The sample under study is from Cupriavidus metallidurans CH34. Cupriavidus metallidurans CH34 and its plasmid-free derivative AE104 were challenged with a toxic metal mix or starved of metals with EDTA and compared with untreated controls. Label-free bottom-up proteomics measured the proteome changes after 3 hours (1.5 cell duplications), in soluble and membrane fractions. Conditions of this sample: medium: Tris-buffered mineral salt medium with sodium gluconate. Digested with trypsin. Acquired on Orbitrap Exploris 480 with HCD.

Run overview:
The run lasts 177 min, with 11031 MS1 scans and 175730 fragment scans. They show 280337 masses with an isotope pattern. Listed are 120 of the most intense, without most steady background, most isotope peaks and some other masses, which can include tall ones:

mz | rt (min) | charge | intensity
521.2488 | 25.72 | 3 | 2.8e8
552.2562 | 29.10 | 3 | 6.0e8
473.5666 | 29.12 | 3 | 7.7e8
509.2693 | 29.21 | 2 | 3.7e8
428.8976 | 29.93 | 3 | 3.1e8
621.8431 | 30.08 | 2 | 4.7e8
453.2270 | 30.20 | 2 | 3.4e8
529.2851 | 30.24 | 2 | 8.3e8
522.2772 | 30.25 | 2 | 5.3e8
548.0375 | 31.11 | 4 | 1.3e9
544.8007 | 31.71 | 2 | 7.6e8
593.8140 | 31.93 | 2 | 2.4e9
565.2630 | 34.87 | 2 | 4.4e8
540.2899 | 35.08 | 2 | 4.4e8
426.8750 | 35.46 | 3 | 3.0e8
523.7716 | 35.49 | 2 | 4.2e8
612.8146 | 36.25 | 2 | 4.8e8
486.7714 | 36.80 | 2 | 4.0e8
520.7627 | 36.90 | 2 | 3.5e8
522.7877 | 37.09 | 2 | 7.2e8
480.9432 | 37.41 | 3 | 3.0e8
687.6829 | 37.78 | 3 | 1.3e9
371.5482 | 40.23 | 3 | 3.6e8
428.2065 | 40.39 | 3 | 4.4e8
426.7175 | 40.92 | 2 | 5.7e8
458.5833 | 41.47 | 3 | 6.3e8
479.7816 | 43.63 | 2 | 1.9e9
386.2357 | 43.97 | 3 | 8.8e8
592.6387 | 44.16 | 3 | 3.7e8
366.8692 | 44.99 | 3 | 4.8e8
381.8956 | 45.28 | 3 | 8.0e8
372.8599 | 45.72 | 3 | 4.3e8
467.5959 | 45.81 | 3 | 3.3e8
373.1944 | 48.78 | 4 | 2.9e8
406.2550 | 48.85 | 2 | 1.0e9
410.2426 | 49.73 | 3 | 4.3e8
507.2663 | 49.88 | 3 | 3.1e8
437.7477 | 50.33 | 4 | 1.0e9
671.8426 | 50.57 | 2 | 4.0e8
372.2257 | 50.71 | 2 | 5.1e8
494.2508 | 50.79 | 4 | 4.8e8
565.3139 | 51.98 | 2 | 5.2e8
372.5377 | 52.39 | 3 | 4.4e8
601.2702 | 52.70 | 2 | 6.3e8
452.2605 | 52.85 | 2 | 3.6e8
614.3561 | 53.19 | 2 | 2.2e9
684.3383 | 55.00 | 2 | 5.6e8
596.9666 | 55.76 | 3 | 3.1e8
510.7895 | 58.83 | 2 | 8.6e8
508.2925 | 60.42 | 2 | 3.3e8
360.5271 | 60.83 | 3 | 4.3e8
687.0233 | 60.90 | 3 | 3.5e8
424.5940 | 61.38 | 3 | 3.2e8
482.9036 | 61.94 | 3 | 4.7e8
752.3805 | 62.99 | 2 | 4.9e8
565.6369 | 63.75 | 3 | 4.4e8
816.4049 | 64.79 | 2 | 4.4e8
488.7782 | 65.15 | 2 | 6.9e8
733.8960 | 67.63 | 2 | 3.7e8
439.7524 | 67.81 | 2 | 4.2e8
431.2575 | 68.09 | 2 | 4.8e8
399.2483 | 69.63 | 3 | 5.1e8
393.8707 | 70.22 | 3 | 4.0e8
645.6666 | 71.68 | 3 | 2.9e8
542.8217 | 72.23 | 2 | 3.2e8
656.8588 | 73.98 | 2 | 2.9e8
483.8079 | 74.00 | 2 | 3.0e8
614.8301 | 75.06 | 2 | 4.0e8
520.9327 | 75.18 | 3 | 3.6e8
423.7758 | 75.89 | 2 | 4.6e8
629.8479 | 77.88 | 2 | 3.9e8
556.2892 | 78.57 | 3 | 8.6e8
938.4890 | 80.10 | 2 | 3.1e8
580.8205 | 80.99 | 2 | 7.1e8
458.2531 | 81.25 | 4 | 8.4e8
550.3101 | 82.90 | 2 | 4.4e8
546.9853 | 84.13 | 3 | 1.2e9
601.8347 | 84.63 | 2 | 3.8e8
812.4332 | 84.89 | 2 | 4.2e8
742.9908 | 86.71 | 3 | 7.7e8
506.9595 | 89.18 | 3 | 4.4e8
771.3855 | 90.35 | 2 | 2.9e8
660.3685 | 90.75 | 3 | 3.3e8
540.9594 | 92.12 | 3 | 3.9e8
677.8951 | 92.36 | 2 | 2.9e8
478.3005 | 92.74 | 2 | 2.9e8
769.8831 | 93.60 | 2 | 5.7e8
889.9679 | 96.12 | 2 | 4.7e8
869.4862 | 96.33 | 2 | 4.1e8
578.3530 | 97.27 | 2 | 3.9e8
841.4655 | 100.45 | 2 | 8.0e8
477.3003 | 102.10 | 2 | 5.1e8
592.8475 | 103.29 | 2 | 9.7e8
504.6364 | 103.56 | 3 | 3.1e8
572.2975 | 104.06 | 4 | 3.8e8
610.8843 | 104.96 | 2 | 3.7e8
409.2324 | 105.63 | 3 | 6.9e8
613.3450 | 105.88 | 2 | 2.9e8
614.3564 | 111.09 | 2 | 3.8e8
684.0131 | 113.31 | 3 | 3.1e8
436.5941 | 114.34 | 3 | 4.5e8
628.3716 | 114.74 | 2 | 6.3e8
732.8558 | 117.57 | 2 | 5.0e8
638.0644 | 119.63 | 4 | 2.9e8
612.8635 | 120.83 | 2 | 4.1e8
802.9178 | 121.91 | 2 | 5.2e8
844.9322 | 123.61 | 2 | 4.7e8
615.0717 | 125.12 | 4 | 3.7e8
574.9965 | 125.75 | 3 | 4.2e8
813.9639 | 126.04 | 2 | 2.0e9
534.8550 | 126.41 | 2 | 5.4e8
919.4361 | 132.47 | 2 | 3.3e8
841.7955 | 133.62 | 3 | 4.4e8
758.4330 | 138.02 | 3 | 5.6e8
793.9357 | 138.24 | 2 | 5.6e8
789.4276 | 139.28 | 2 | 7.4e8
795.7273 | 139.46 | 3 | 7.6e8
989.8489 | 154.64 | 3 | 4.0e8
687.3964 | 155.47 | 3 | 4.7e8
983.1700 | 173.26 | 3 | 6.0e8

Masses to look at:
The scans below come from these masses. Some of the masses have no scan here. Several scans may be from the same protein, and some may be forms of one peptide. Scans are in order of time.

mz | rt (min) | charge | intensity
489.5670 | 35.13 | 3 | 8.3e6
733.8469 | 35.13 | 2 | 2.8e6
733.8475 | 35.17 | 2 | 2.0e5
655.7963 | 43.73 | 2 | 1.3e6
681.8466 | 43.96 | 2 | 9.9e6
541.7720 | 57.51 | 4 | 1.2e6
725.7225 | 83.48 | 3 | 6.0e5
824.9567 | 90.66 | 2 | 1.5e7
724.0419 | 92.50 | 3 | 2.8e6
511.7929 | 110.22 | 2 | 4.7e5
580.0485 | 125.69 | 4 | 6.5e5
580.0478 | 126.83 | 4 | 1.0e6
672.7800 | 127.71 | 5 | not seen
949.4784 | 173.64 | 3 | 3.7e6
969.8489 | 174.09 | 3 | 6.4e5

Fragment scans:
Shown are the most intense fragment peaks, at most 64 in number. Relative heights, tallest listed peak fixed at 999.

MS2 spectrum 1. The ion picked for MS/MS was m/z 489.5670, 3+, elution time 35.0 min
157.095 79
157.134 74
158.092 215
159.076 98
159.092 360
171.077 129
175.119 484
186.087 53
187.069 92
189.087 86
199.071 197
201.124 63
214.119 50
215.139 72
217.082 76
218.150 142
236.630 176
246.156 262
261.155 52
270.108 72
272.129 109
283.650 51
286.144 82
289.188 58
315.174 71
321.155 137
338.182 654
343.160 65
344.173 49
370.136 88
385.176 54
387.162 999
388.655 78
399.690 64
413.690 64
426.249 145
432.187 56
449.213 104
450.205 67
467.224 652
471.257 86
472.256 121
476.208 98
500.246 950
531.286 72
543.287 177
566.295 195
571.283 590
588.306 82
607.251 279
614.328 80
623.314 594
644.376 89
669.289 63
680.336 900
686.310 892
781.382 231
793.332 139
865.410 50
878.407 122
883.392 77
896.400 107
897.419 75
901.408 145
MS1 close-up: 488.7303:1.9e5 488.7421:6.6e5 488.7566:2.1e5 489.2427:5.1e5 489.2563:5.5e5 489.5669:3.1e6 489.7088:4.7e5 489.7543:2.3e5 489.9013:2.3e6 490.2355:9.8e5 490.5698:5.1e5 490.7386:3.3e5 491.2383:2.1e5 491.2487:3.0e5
Hits:
1. RDDIADTGGVEYR	confident, 99%
Ions assigned: {"175.119": "y1", "338.182": "y2", "467.224": "y3", "566.295": "y4", "283.650": "y4++", "623.314": "y5", "680.336": "y6", "781.382": "y7", "387.162": "b3", "500.246": "b4", "571.283": "b5", "286.144": "b5++", "686.310": "b6", "901.408": "b9", "158.092": "y1-NH3", "321.155": "y2-NH3", "449.213": "y3-H2O", "878.407": "y8-H2O", "370.136": "b3-NH3", "669.289": "b6-NH3", "385.176": "b7-H2O++", "413.690": "b8-H2O++", "883.392": "b9-H2O", "543.287": "a5", "157.095": "internal GV", "159.076": "internal TG", "187.069": "internal AD", "189.087": "internal DT-CO", "199.071": "internal DT-H2O", "214.119": "internal GGV", "217.082": "internal DT", "343.160": "internal GGVE"}
Likely interfering peptide: GGAWMDDAR (2+), giving b3 186.087, y2 246.156, y4 476.208, y5 607.251, y6 793.332

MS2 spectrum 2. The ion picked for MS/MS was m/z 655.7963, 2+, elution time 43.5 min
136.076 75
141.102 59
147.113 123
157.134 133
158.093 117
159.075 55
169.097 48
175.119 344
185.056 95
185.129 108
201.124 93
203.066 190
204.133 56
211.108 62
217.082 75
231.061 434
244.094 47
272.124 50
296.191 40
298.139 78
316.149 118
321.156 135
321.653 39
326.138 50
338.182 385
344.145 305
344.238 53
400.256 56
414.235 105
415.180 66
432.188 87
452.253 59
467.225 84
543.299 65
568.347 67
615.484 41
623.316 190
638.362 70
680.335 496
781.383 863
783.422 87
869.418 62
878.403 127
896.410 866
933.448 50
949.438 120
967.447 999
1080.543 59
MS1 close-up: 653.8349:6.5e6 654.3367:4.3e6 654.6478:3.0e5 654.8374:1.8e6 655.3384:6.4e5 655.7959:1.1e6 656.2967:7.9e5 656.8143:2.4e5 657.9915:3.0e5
Compared with scan 1, this peptide measures about 156.10 Da lighter. The peaks in common include that scan's y1, y2, y3, y5, y6 and y7. Shifted by that mass: that scan's b3 to 231.061 (b2 here), b4 to 344.145 (b3 here), b5 to 415.180 (b4 here).
Hits:
1. DDIADTGGVEYR	confident, 99%
Ions assigned: {"175.119": "y1", "338.182": "y2", "467.225": "y3", "623.316": "y5", "680.335": "y6", "781.383": "y7", "896.410": "y8", "967.447": "y9", "231.061": "b2", "344.145": "b3", "415.180": "b4", "158.093": "y1-NH3", "321.156": "y2-NH3", "878.403": "y8-H2O", "949.438": "y9-H2O", "326.138": "b3-H2O", "203.066": "a2", "316.149": "a3", "157.134": "internal IA-CO", "159.075": "internal TG", "185.129": "internal IA", "217.082": "internal DT", "136.076": "imm Y"}

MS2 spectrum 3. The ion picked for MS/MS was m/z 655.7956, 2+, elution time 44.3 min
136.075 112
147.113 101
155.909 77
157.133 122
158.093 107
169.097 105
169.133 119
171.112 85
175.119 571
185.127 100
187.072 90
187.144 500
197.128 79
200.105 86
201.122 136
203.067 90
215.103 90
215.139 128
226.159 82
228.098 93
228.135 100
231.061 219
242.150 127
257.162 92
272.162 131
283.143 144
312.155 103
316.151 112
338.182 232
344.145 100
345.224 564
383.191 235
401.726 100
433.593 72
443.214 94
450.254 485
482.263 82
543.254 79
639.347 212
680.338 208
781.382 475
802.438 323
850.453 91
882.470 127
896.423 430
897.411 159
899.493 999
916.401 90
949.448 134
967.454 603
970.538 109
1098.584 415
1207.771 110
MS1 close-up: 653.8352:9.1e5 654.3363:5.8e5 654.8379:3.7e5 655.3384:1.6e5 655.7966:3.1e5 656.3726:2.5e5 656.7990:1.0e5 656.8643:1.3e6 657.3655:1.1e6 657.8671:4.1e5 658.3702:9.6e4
Same precursor as scan 2. The peaks in common include that scan's b2, b3, y1, y2, y6, y7 and y9.
Hits:
1. DDIADTGGVEYR	confident, 99%
Ions assigned: {"175.119": "y1", "338.182": "y2", "680.338": "y6", "781.382": "y7", "967.454": "y9", "231.061": "b2", "344.145": "b3", "158.093": "y1-NH3", "949.448": "y9-H2O", "203.067": "a2", "316.151": "a3", "136.075": "imm Y"}

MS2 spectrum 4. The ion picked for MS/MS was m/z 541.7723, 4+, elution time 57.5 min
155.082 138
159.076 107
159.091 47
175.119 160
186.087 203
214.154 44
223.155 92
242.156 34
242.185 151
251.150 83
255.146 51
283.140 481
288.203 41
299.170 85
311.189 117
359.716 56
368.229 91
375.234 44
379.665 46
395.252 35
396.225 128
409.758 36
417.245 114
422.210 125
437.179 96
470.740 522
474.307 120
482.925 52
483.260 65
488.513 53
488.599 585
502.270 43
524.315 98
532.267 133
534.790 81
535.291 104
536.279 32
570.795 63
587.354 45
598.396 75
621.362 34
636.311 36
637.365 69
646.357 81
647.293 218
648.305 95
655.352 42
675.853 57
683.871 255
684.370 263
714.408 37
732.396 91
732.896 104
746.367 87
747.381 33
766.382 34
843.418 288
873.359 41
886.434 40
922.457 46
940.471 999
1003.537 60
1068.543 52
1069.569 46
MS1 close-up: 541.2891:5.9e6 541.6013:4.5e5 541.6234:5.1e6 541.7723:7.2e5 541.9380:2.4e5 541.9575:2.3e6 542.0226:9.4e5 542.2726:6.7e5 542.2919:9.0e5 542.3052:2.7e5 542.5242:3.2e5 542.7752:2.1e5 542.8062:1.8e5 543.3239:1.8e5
Hits:
1. HLAAGGETTWHGYATHVLSR	leaning, 80%
Ions assigned: {"175.119": "y1", "375.234": "y3", "474.307": "y4", "1003.537": "y9", "502.270": "y9++", "570.795": "y10++", "886.434": "y16++", "251.150": "b2", "636.311": "b7", "223.155": "a2", "159.091": "imm W"}

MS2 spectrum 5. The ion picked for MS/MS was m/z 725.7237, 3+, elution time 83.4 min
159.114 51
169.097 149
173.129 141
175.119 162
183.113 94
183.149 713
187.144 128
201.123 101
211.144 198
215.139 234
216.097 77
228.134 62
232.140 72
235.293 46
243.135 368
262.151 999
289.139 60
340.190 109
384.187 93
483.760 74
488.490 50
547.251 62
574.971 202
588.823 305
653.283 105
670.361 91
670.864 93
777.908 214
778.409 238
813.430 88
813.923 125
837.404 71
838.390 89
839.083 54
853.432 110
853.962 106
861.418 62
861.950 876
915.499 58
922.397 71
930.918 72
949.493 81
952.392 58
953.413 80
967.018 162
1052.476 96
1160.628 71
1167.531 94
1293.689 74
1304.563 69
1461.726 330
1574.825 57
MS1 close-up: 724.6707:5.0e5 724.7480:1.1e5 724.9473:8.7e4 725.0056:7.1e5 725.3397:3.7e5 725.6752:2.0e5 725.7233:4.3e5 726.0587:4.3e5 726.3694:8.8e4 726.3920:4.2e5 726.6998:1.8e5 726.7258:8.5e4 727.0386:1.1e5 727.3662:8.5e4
Hits:
1. IEPIPASQYPLPAPRPAN[+0.9840]SR	confident, 98%
Ions assigned: {"175.119": "y1", "262.151": "y2", "483.760": "y9++", "588.823": "y11++", "670.361": "y12++", "777.908": "y14++", "813.430": "y15++", "861.950": "y16++", "967.018": "y18++", "243.135": "b2", "340.190": "b3", "216.097": "y4-NH3++", "949.493": "y9-NH3", "853.432": "y16-NH3++", "215.139": "a2", "169.097": "internal PA", "183.149": "internal PI-CO", "211.144": "internal PI", "384.187": "internal PASQ", "547.251": "internal PASQY", "670.864": "y12++ 13C", "778.409": "y14++ 13C"}

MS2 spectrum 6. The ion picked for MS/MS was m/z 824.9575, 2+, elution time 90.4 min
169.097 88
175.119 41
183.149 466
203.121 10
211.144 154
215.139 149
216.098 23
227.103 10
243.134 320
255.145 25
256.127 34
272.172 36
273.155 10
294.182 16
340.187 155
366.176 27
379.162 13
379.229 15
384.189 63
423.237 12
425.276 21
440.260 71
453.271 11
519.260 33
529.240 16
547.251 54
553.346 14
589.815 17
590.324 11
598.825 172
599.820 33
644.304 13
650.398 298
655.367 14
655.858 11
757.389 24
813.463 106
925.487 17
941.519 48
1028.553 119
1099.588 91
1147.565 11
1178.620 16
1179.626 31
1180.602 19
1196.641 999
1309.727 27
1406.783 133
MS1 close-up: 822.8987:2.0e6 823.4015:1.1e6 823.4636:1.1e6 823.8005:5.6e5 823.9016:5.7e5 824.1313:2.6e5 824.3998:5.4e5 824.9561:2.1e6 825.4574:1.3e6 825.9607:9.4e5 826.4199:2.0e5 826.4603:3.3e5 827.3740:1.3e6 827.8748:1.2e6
Compared with scan 5, this peptide measures about 526.25 Da lighter. Recurring here: that scan's b2, b3 and y1. Moved by the same mass, divided by the ion's charge: that scan's y16++ to 598.825 (y11++ here).
Hits:
1. IEPIPASQYPLPAPR	confident, 99%
Ions assigned: {"175.119": "y1", "272.172": "y2", "440.260": "y4", "553.346": "y5", "650.398": "y6", "813.463": "y7", "941.519": "y8", "1028.553": "y9", "1099.588": "y10", "1196.641": "y11", "598.825": "y11++", "1309.727": "y12", "655.367": "y12++", "1406.783": "y13", "243.134": "b2", "340.187": "b3", "453.271": "b4", "255.145": "y2-NH3", "423.237": "y4-NH3", "1179.626": "y11-NH3", "589.815": "y11-H2O++", "215.139": "a2", "425.276": "a4", "169.097": "internal PA", "183.149": "internal PI-CO", "211.144": "internal PI", "216.098": "internal SQ", "227.103": "internal EP", "256.127": "internal PAS", "379.162": "internal SQY", "384.189": "internal PASQ", "547.251": "internal PASQY", "644.304": "internal PASQYP"}

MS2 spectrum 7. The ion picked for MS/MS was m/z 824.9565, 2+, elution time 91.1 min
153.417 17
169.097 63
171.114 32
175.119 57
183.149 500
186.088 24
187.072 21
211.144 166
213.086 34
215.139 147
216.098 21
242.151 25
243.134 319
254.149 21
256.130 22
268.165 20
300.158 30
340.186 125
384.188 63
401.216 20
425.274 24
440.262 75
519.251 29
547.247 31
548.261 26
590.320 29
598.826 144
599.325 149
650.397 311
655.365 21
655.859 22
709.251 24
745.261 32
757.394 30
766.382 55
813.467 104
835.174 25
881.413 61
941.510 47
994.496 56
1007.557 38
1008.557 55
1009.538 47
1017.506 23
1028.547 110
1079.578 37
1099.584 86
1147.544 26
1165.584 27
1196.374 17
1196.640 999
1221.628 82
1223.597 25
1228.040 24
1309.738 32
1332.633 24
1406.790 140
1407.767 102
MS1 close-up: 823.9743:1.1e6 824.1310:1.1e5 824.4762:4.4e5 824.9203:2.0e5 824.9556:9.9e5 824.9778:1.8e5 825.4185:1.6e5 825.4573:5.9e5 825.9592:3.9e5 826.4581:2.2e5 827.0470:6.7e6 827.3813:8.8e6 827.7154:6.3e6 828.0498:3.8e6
The same precursor as scan 6. The peaks in common include scan 6's y8, y9, y10, y11, y11++, y12, y12++ and y13.
Hits:
1. IEPIPASQYPLPAPR	confident, 99%
Ions assigned: {"175.119": "y1", "440.262": "y4", "650.397": "y6", "813.467": "y7", "941.510": "y8", "1028.547": "y9", "1099.584": "y10", "1196.640": "y11", "598.826": "y11++", "1309.738": "y12", "655.365": "y12++", "1406.790": "y13", "243.134": "b2", "340.186": "b3", "590.320": "y11-NH3++", "215.139": "a2", "169.097": "internal PA", "183.149": "internal PI-CO", "211.144": "internal PI", "216.098": "internal SQ", "256.130": "internal PAS", "384.188": "internal PASQ", "547.247": "internal PASQY", "599.325": "y11++ 13C"}

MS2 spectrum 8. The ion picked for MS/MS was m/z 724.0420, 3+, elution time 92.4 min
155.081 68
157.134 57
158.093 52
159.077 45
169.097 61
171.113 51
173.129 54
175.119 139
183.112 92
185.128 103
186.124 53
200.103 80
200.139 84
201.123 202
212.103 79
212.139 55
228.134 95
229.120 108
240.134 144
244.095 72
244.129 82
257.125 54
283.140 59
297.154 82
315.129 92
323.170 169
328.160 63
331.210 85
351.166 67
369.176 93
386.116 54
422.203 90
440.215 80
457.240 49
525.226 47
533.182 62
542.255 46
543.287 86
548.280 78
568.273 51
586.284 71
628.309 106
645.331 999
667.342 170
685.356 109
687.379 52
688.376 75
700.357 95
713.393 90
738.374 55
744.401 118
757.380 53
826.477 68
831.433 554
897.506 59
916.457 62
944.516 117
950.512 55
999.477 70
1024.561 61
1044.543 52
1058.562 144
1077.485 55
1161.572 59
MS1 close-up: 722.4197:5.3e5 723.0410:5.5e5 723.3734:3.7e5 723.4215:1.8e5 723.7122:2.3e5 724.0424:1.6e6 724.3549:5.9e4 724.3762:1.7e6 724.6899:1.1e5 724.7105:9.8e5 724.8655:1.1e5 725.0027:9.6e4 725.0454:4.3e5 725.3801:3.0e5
Hits:
1. EVGTAQVAQDLNISVPNASTR	confident, 99%
Ions assigned: {"175.119": "y1", "548.280": "y5", "645.331": "y6", "323.170": "y6++", "744.401": "y7", "831.433": "y8", "944.516": "y9", "1058.562": "y10", "229.120": "b2", "586.284": "b6", "685.356": "b7", "999.477": "b10", "158.093": "y1-NH3", "628.309": "y6-NH3", "369.176": "b4-H2O", "440.215": "b5-H2O", "568.273": "b6-H2O", "667.342": "b7-H2O", "738.374": "b8-H2O", "201.123": "a2", "159.077": "internal GT", "171.113": "internal VA", "200.103": "internal AQ", "200.139": "internal QV-CO", "212.103": "internal PN", "228.134": "internal QV", "244.095": "internal QD", "283.140": "internal PNA", "315.129": "internal AQD"}

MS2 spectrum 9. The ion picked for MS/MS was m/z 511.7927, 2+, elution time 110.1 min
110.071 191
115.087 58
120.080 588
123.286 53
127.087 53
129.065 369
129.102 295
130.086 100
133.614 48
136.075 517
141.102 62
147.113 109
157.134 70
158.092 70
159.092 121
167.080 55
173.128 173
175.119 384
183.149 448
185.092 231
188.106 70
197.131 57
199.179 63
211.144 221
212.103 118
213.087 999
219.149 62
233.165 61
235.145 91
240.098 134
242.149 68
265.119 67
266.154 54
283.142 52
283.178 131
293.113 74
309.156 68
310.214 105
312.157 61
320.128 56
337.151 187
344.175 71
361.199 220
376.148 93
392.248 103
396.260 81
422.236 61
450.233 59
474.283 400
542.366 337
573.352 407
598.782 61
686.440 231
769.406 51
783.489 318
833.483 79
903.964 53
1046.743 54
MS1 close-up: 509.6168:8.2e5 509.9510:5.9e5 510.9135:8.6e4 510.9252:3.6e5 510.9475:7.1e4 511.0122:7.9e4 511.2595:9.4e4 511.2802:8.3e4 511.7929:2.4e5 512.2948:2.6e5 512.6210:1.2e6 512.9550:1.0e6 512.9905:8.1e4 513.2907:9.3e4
Hits:
1. [-17.0265]-QQPLVIWR	confident, 99%
Ions assigned: {"175.119": "y1", "361.199": "y2", "474.283": "y3", "573.352": "y4", "686.440": "y5", "783.489": "y6", "392.248": "y6++", "240.098": "b2", "337.151": "b3", "450.233": "b4", "158.092": "y1-NH3", "344.175": "y2-NH3", "320.128": "b3-NH3", "212.103": "a2", "309.156": "a3", "310.214": "internal PLV", "159.092": "imm W"}

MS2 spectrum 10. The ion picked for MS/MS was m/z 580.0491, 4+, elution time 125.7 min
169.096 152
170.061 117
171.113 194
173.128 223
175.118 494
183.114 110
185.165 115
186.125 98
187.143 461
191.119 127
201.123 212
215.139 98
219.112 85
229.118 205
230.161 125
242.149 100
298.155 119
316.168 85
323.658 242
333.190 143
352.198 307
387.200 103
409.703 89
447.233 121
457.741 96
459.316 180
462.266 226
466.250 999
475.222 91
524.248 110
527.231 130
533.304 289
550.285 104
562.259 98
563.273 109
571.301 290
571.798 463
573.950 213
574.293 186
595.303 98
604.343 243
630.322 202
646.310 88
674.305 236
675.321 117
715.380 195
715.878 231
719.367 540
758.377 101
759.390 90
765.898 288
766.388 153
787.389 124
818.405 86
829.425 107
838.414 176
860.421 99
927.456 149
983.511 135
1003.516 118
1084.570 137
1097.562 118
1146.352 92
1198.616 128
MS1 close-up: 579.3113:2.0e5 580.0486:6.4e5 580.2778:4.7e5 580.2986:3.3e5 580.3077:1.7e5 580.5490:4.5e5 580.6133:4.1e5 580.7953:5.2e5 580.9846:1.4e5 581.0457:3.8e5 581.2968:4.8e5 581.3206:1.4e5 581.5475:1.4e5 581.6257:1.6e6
Hits:
1. GQHGFFLTGLVDRDLVDNWK	fairly confident, 90%
Ions assigned: {"333.190": "y2", "447.233": "y3", "562.259": "y4", "630.322": "y10++", "715.380": "y12++", "765.898": "y13++", "527.231": "b5", "674.305": "b6", "787.389": "b7", "316.168": "y2-NH3", "927.456": "b9-H2O", "646.310": "a6", "759.390": "a7", "715.878": "y12++ 13C"}

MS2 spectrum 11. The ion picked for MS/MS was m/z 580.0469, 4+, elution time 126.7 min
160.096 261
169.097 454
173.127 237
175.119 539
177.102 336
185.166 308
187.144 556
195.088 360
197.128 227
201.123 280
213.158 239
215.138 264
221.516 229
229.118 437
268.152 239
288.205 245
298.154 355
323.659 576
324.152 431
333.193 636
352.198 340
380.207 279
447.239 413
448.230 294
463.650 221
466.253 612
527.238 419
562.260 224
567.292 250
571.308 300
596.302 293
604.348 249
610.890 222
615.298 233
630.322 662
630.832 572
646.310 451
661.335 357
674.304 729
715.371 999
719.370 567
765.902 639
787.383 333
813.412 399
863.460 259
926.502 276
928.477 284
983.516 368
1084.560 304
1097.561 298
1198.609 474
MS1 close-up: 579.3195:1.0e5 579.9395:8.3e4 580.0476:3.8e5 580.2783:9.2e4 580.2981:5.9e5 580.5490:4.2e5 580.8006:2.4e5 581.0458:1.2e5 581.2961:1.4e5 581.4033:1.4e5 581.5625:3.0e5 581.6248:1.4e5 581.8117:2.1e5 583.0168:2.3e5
The same precursor as scan 10. Shared peaks include scan 10's b6, b7, y2, y3, y4, y10++, y12++ and y13++.
Hits:
1. GQHGFFLTGLVDRDLVDNWK	fairly confident, 90%
Ions assigned: {"333.193": "y2", "447.239": "y3", "562.260": "y4", "661.335": "y5", "630.322": "y10++", "715.371": "y12++", "765.902": "y13++", "527.238": "b5", "674.304": "b6", "787.383": "b7", "646.310": "a6"}

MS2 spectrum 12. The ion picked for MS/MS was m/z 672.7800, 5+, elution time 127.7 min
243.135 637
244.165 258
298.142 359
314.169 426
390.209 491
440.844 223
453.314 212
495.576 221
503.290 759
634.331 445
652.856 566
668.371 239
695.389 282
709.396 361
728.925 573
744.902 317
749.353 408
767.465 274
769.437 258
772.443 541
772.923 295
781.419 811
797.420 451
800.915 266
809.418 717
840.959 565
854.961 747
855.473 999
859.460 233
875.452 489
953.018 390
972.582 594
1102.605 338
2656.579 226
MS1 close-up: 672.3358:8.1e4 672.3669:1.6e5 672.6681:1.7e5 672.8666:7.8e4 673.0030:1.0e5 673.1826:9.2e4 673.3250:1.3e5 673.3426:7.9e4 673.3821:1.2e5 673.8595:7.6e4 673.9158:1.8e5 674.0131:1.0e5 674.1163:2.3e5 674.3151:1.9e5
Hits: no peptide assigned

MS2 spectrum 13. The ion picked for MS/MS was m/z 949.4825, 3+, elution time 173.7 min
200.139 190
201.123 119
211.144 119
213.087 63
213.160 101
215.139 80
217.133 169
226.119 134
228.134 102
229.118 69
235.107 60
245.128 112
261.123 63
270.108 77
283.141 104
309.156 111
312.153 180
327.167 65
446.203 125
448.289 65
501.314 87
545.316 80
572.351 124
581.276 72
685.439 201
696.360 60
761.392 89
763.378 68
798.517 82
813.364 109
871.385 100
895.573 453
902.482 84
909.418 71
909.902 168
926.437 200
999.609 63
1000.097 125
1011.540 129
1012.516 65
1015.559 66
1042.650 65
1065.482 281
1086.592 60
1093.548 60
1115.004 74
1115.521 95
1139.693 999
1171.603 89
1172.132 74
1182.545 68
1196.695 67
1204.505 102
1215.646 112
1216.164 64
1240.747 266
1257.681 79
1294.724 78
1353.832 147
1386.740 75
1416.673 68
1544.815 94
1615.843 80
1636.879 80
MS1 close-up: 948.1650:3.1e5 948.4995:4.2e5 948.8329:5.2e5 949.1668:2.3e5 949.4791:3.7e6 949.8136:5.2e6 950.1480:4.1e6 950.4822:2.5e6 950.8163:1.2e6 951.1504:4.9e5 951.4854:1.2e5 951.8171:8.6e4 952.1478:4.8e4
Hits:
1. GDSFEVIGPDLTASAEELLNYVLTHR	tentative, 60%
2. NITDYGAFVDLGGIDGLLHITDLAWR via the M+1 peak	doubtful, 15%
The fragments do not clearly separate these candidates.
Ions assigned, assuming the first: {"902.482": "y7", "1015.559": "y8", "1257.681": "y10", "1386.740": "y11", "1544.815": "y13", "1615.843": "y14", "1012.516": "y18-H2O++"}

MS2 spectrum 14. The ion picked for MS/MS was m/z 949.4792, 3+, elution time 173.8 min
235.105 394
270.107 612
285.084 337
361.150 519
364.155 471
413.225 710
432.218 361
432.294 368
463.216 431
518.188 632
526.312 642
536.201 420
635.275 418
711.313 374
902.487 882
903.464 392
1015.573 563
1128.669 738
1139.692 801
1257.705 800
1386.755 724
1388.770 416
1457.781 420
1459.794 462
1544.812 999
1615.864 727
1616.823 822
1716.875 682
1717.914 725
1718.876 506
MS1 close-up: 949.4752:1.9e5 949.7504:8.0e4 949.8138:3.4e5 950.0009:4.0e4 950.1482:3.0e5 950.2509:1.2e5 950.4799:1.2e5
Hits:
1. GDSFEVIGPDLTASAEELLNYVLTHR	confident, 99%
Ions assigned: {"413.225": "y3", "526.312": "y4", "902.487": "y7", "1015.573": "y8", "1128.669": "y9", "1257.705": "y10", "1386.755": "y11", "1457.781": "y12", "1544.812": "y13", "1615.864": "y14", "1716.875": "y15", "536.201": "b5", "635.275": "b6", "518.188": "b5-H2O", "270.107": "internal GPD", "364.155": "internal SFE"}

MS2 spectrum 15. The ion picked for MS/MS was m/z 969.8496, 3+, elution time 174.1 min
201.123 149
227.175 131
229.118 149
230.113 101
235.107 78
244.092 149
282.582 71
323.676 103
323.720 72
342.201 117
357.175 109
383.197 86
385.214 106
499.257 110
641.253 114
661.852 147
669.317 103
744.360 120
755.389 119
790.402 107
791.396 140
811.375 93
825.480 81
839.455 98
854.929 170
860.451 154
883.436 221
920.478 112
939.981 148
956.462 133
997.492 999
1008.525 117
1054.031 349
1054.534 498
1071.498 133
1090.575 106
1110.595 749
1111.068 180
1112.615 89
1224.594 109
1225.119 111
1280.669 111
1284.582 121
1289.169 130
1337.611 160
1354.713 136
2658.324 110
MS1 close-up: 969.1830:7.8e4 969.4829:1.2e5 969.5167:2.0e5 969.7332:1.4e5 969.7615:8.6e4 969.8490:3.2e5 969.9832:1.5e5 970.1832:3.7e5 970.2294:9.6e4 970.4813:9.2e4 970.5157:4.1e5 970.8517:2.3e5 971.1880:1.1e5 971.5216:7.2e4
Hits:
1. LRDTFNIHLPDWAEGIDLLLDQILS	fairly confident, 90%
Ions assigned: {"385.214": "b3", "860.451": "b7", "499.257": "b8++", "1110.595": "b9", "661.852": "b11++", "790.402": "b13++", "854.929": "b14++", "883.436": "b15++", "939.981": "b16++", "997.492": "b17++", "1054.031": "b18++", "201.123": "y2-H2O", "227.175": "internal LL", "229.118": "internal ID", "244.092": "internal DQ", "342.201": "internal IDL", "357.175": "internal LDQ", "1054.534": "b18++ 13C"}

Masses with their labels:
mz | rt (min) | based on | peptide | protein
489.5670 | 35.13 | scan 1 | RDDIADTGGVEYR | DNA-binding protein (Q1LHZ7)
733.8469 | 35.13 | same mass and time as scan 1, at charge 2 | RDDIADTGGVEYR | DNA-binding protein (Q1LHZ7)
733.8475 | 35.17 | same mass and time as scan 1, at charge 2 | RDDIADTGGVEYR | DNA-binding protein (Q1LHZ7)
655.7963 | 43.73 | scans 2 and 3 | DDIADTGGVEYR | DNA-binding protein (Q1LHZ7)
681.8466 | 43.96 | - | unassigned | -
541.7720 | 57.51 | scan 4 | HLAAGGETTWHGYATHVLSR (uncertain) | rfbD, if the peptide is right
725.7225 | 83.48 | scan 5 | IEPIPASQYPLPAPRPAN[+0.9840]SR | rfbD
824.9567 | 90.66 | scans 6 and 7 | IEPIPASQYPLPAPR | rfbD
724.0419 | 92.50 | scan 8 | EVGTAQVAQDLNISVPNASTR | DNA-binding protein (Q1LHZ7)
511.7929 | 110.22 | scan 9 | [-17.0265]-QQPLVIWR | DNA-binding protein (Q1LHZ7)
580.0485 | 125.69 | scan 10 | GQHGFFLTGLVDRDLVDNWK | DNA-binding protein (Q1LHZ7)
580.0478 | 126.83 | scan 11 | GQHGFFLTGLVDRDLVDNWK | DNA-binding protein (Q1LHZ7)
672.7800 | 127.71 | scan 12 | unassigned | -
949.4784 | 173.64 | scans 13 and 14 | GDSFEVIGPDLTASAEELLNYVLTHR | DNA-binding protein (Q1LHZ7)
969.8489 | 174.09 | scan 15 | LRDTFNIHLPDWAEGIDLLLDQILS | rfbD

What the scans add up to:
- Scans 1, 2, 3, 8, 9, 10, 11 and 14: 6 peptides of DNA-binding protein (Rmet_3357, Q1LHZ7). These scans cover residues 75-94, 101-155 and 168-180 of its 185 residues. Scan 13 may belong here too.
- Scans 5, 6, 7 and 15: 3 peptides of dTDP-4-dehydrorhamnose reductase (rfbD, Q1LJR9). These scans cover residues 257-276 and 282-306 of its 306 residues. Scan 4 may belong here too.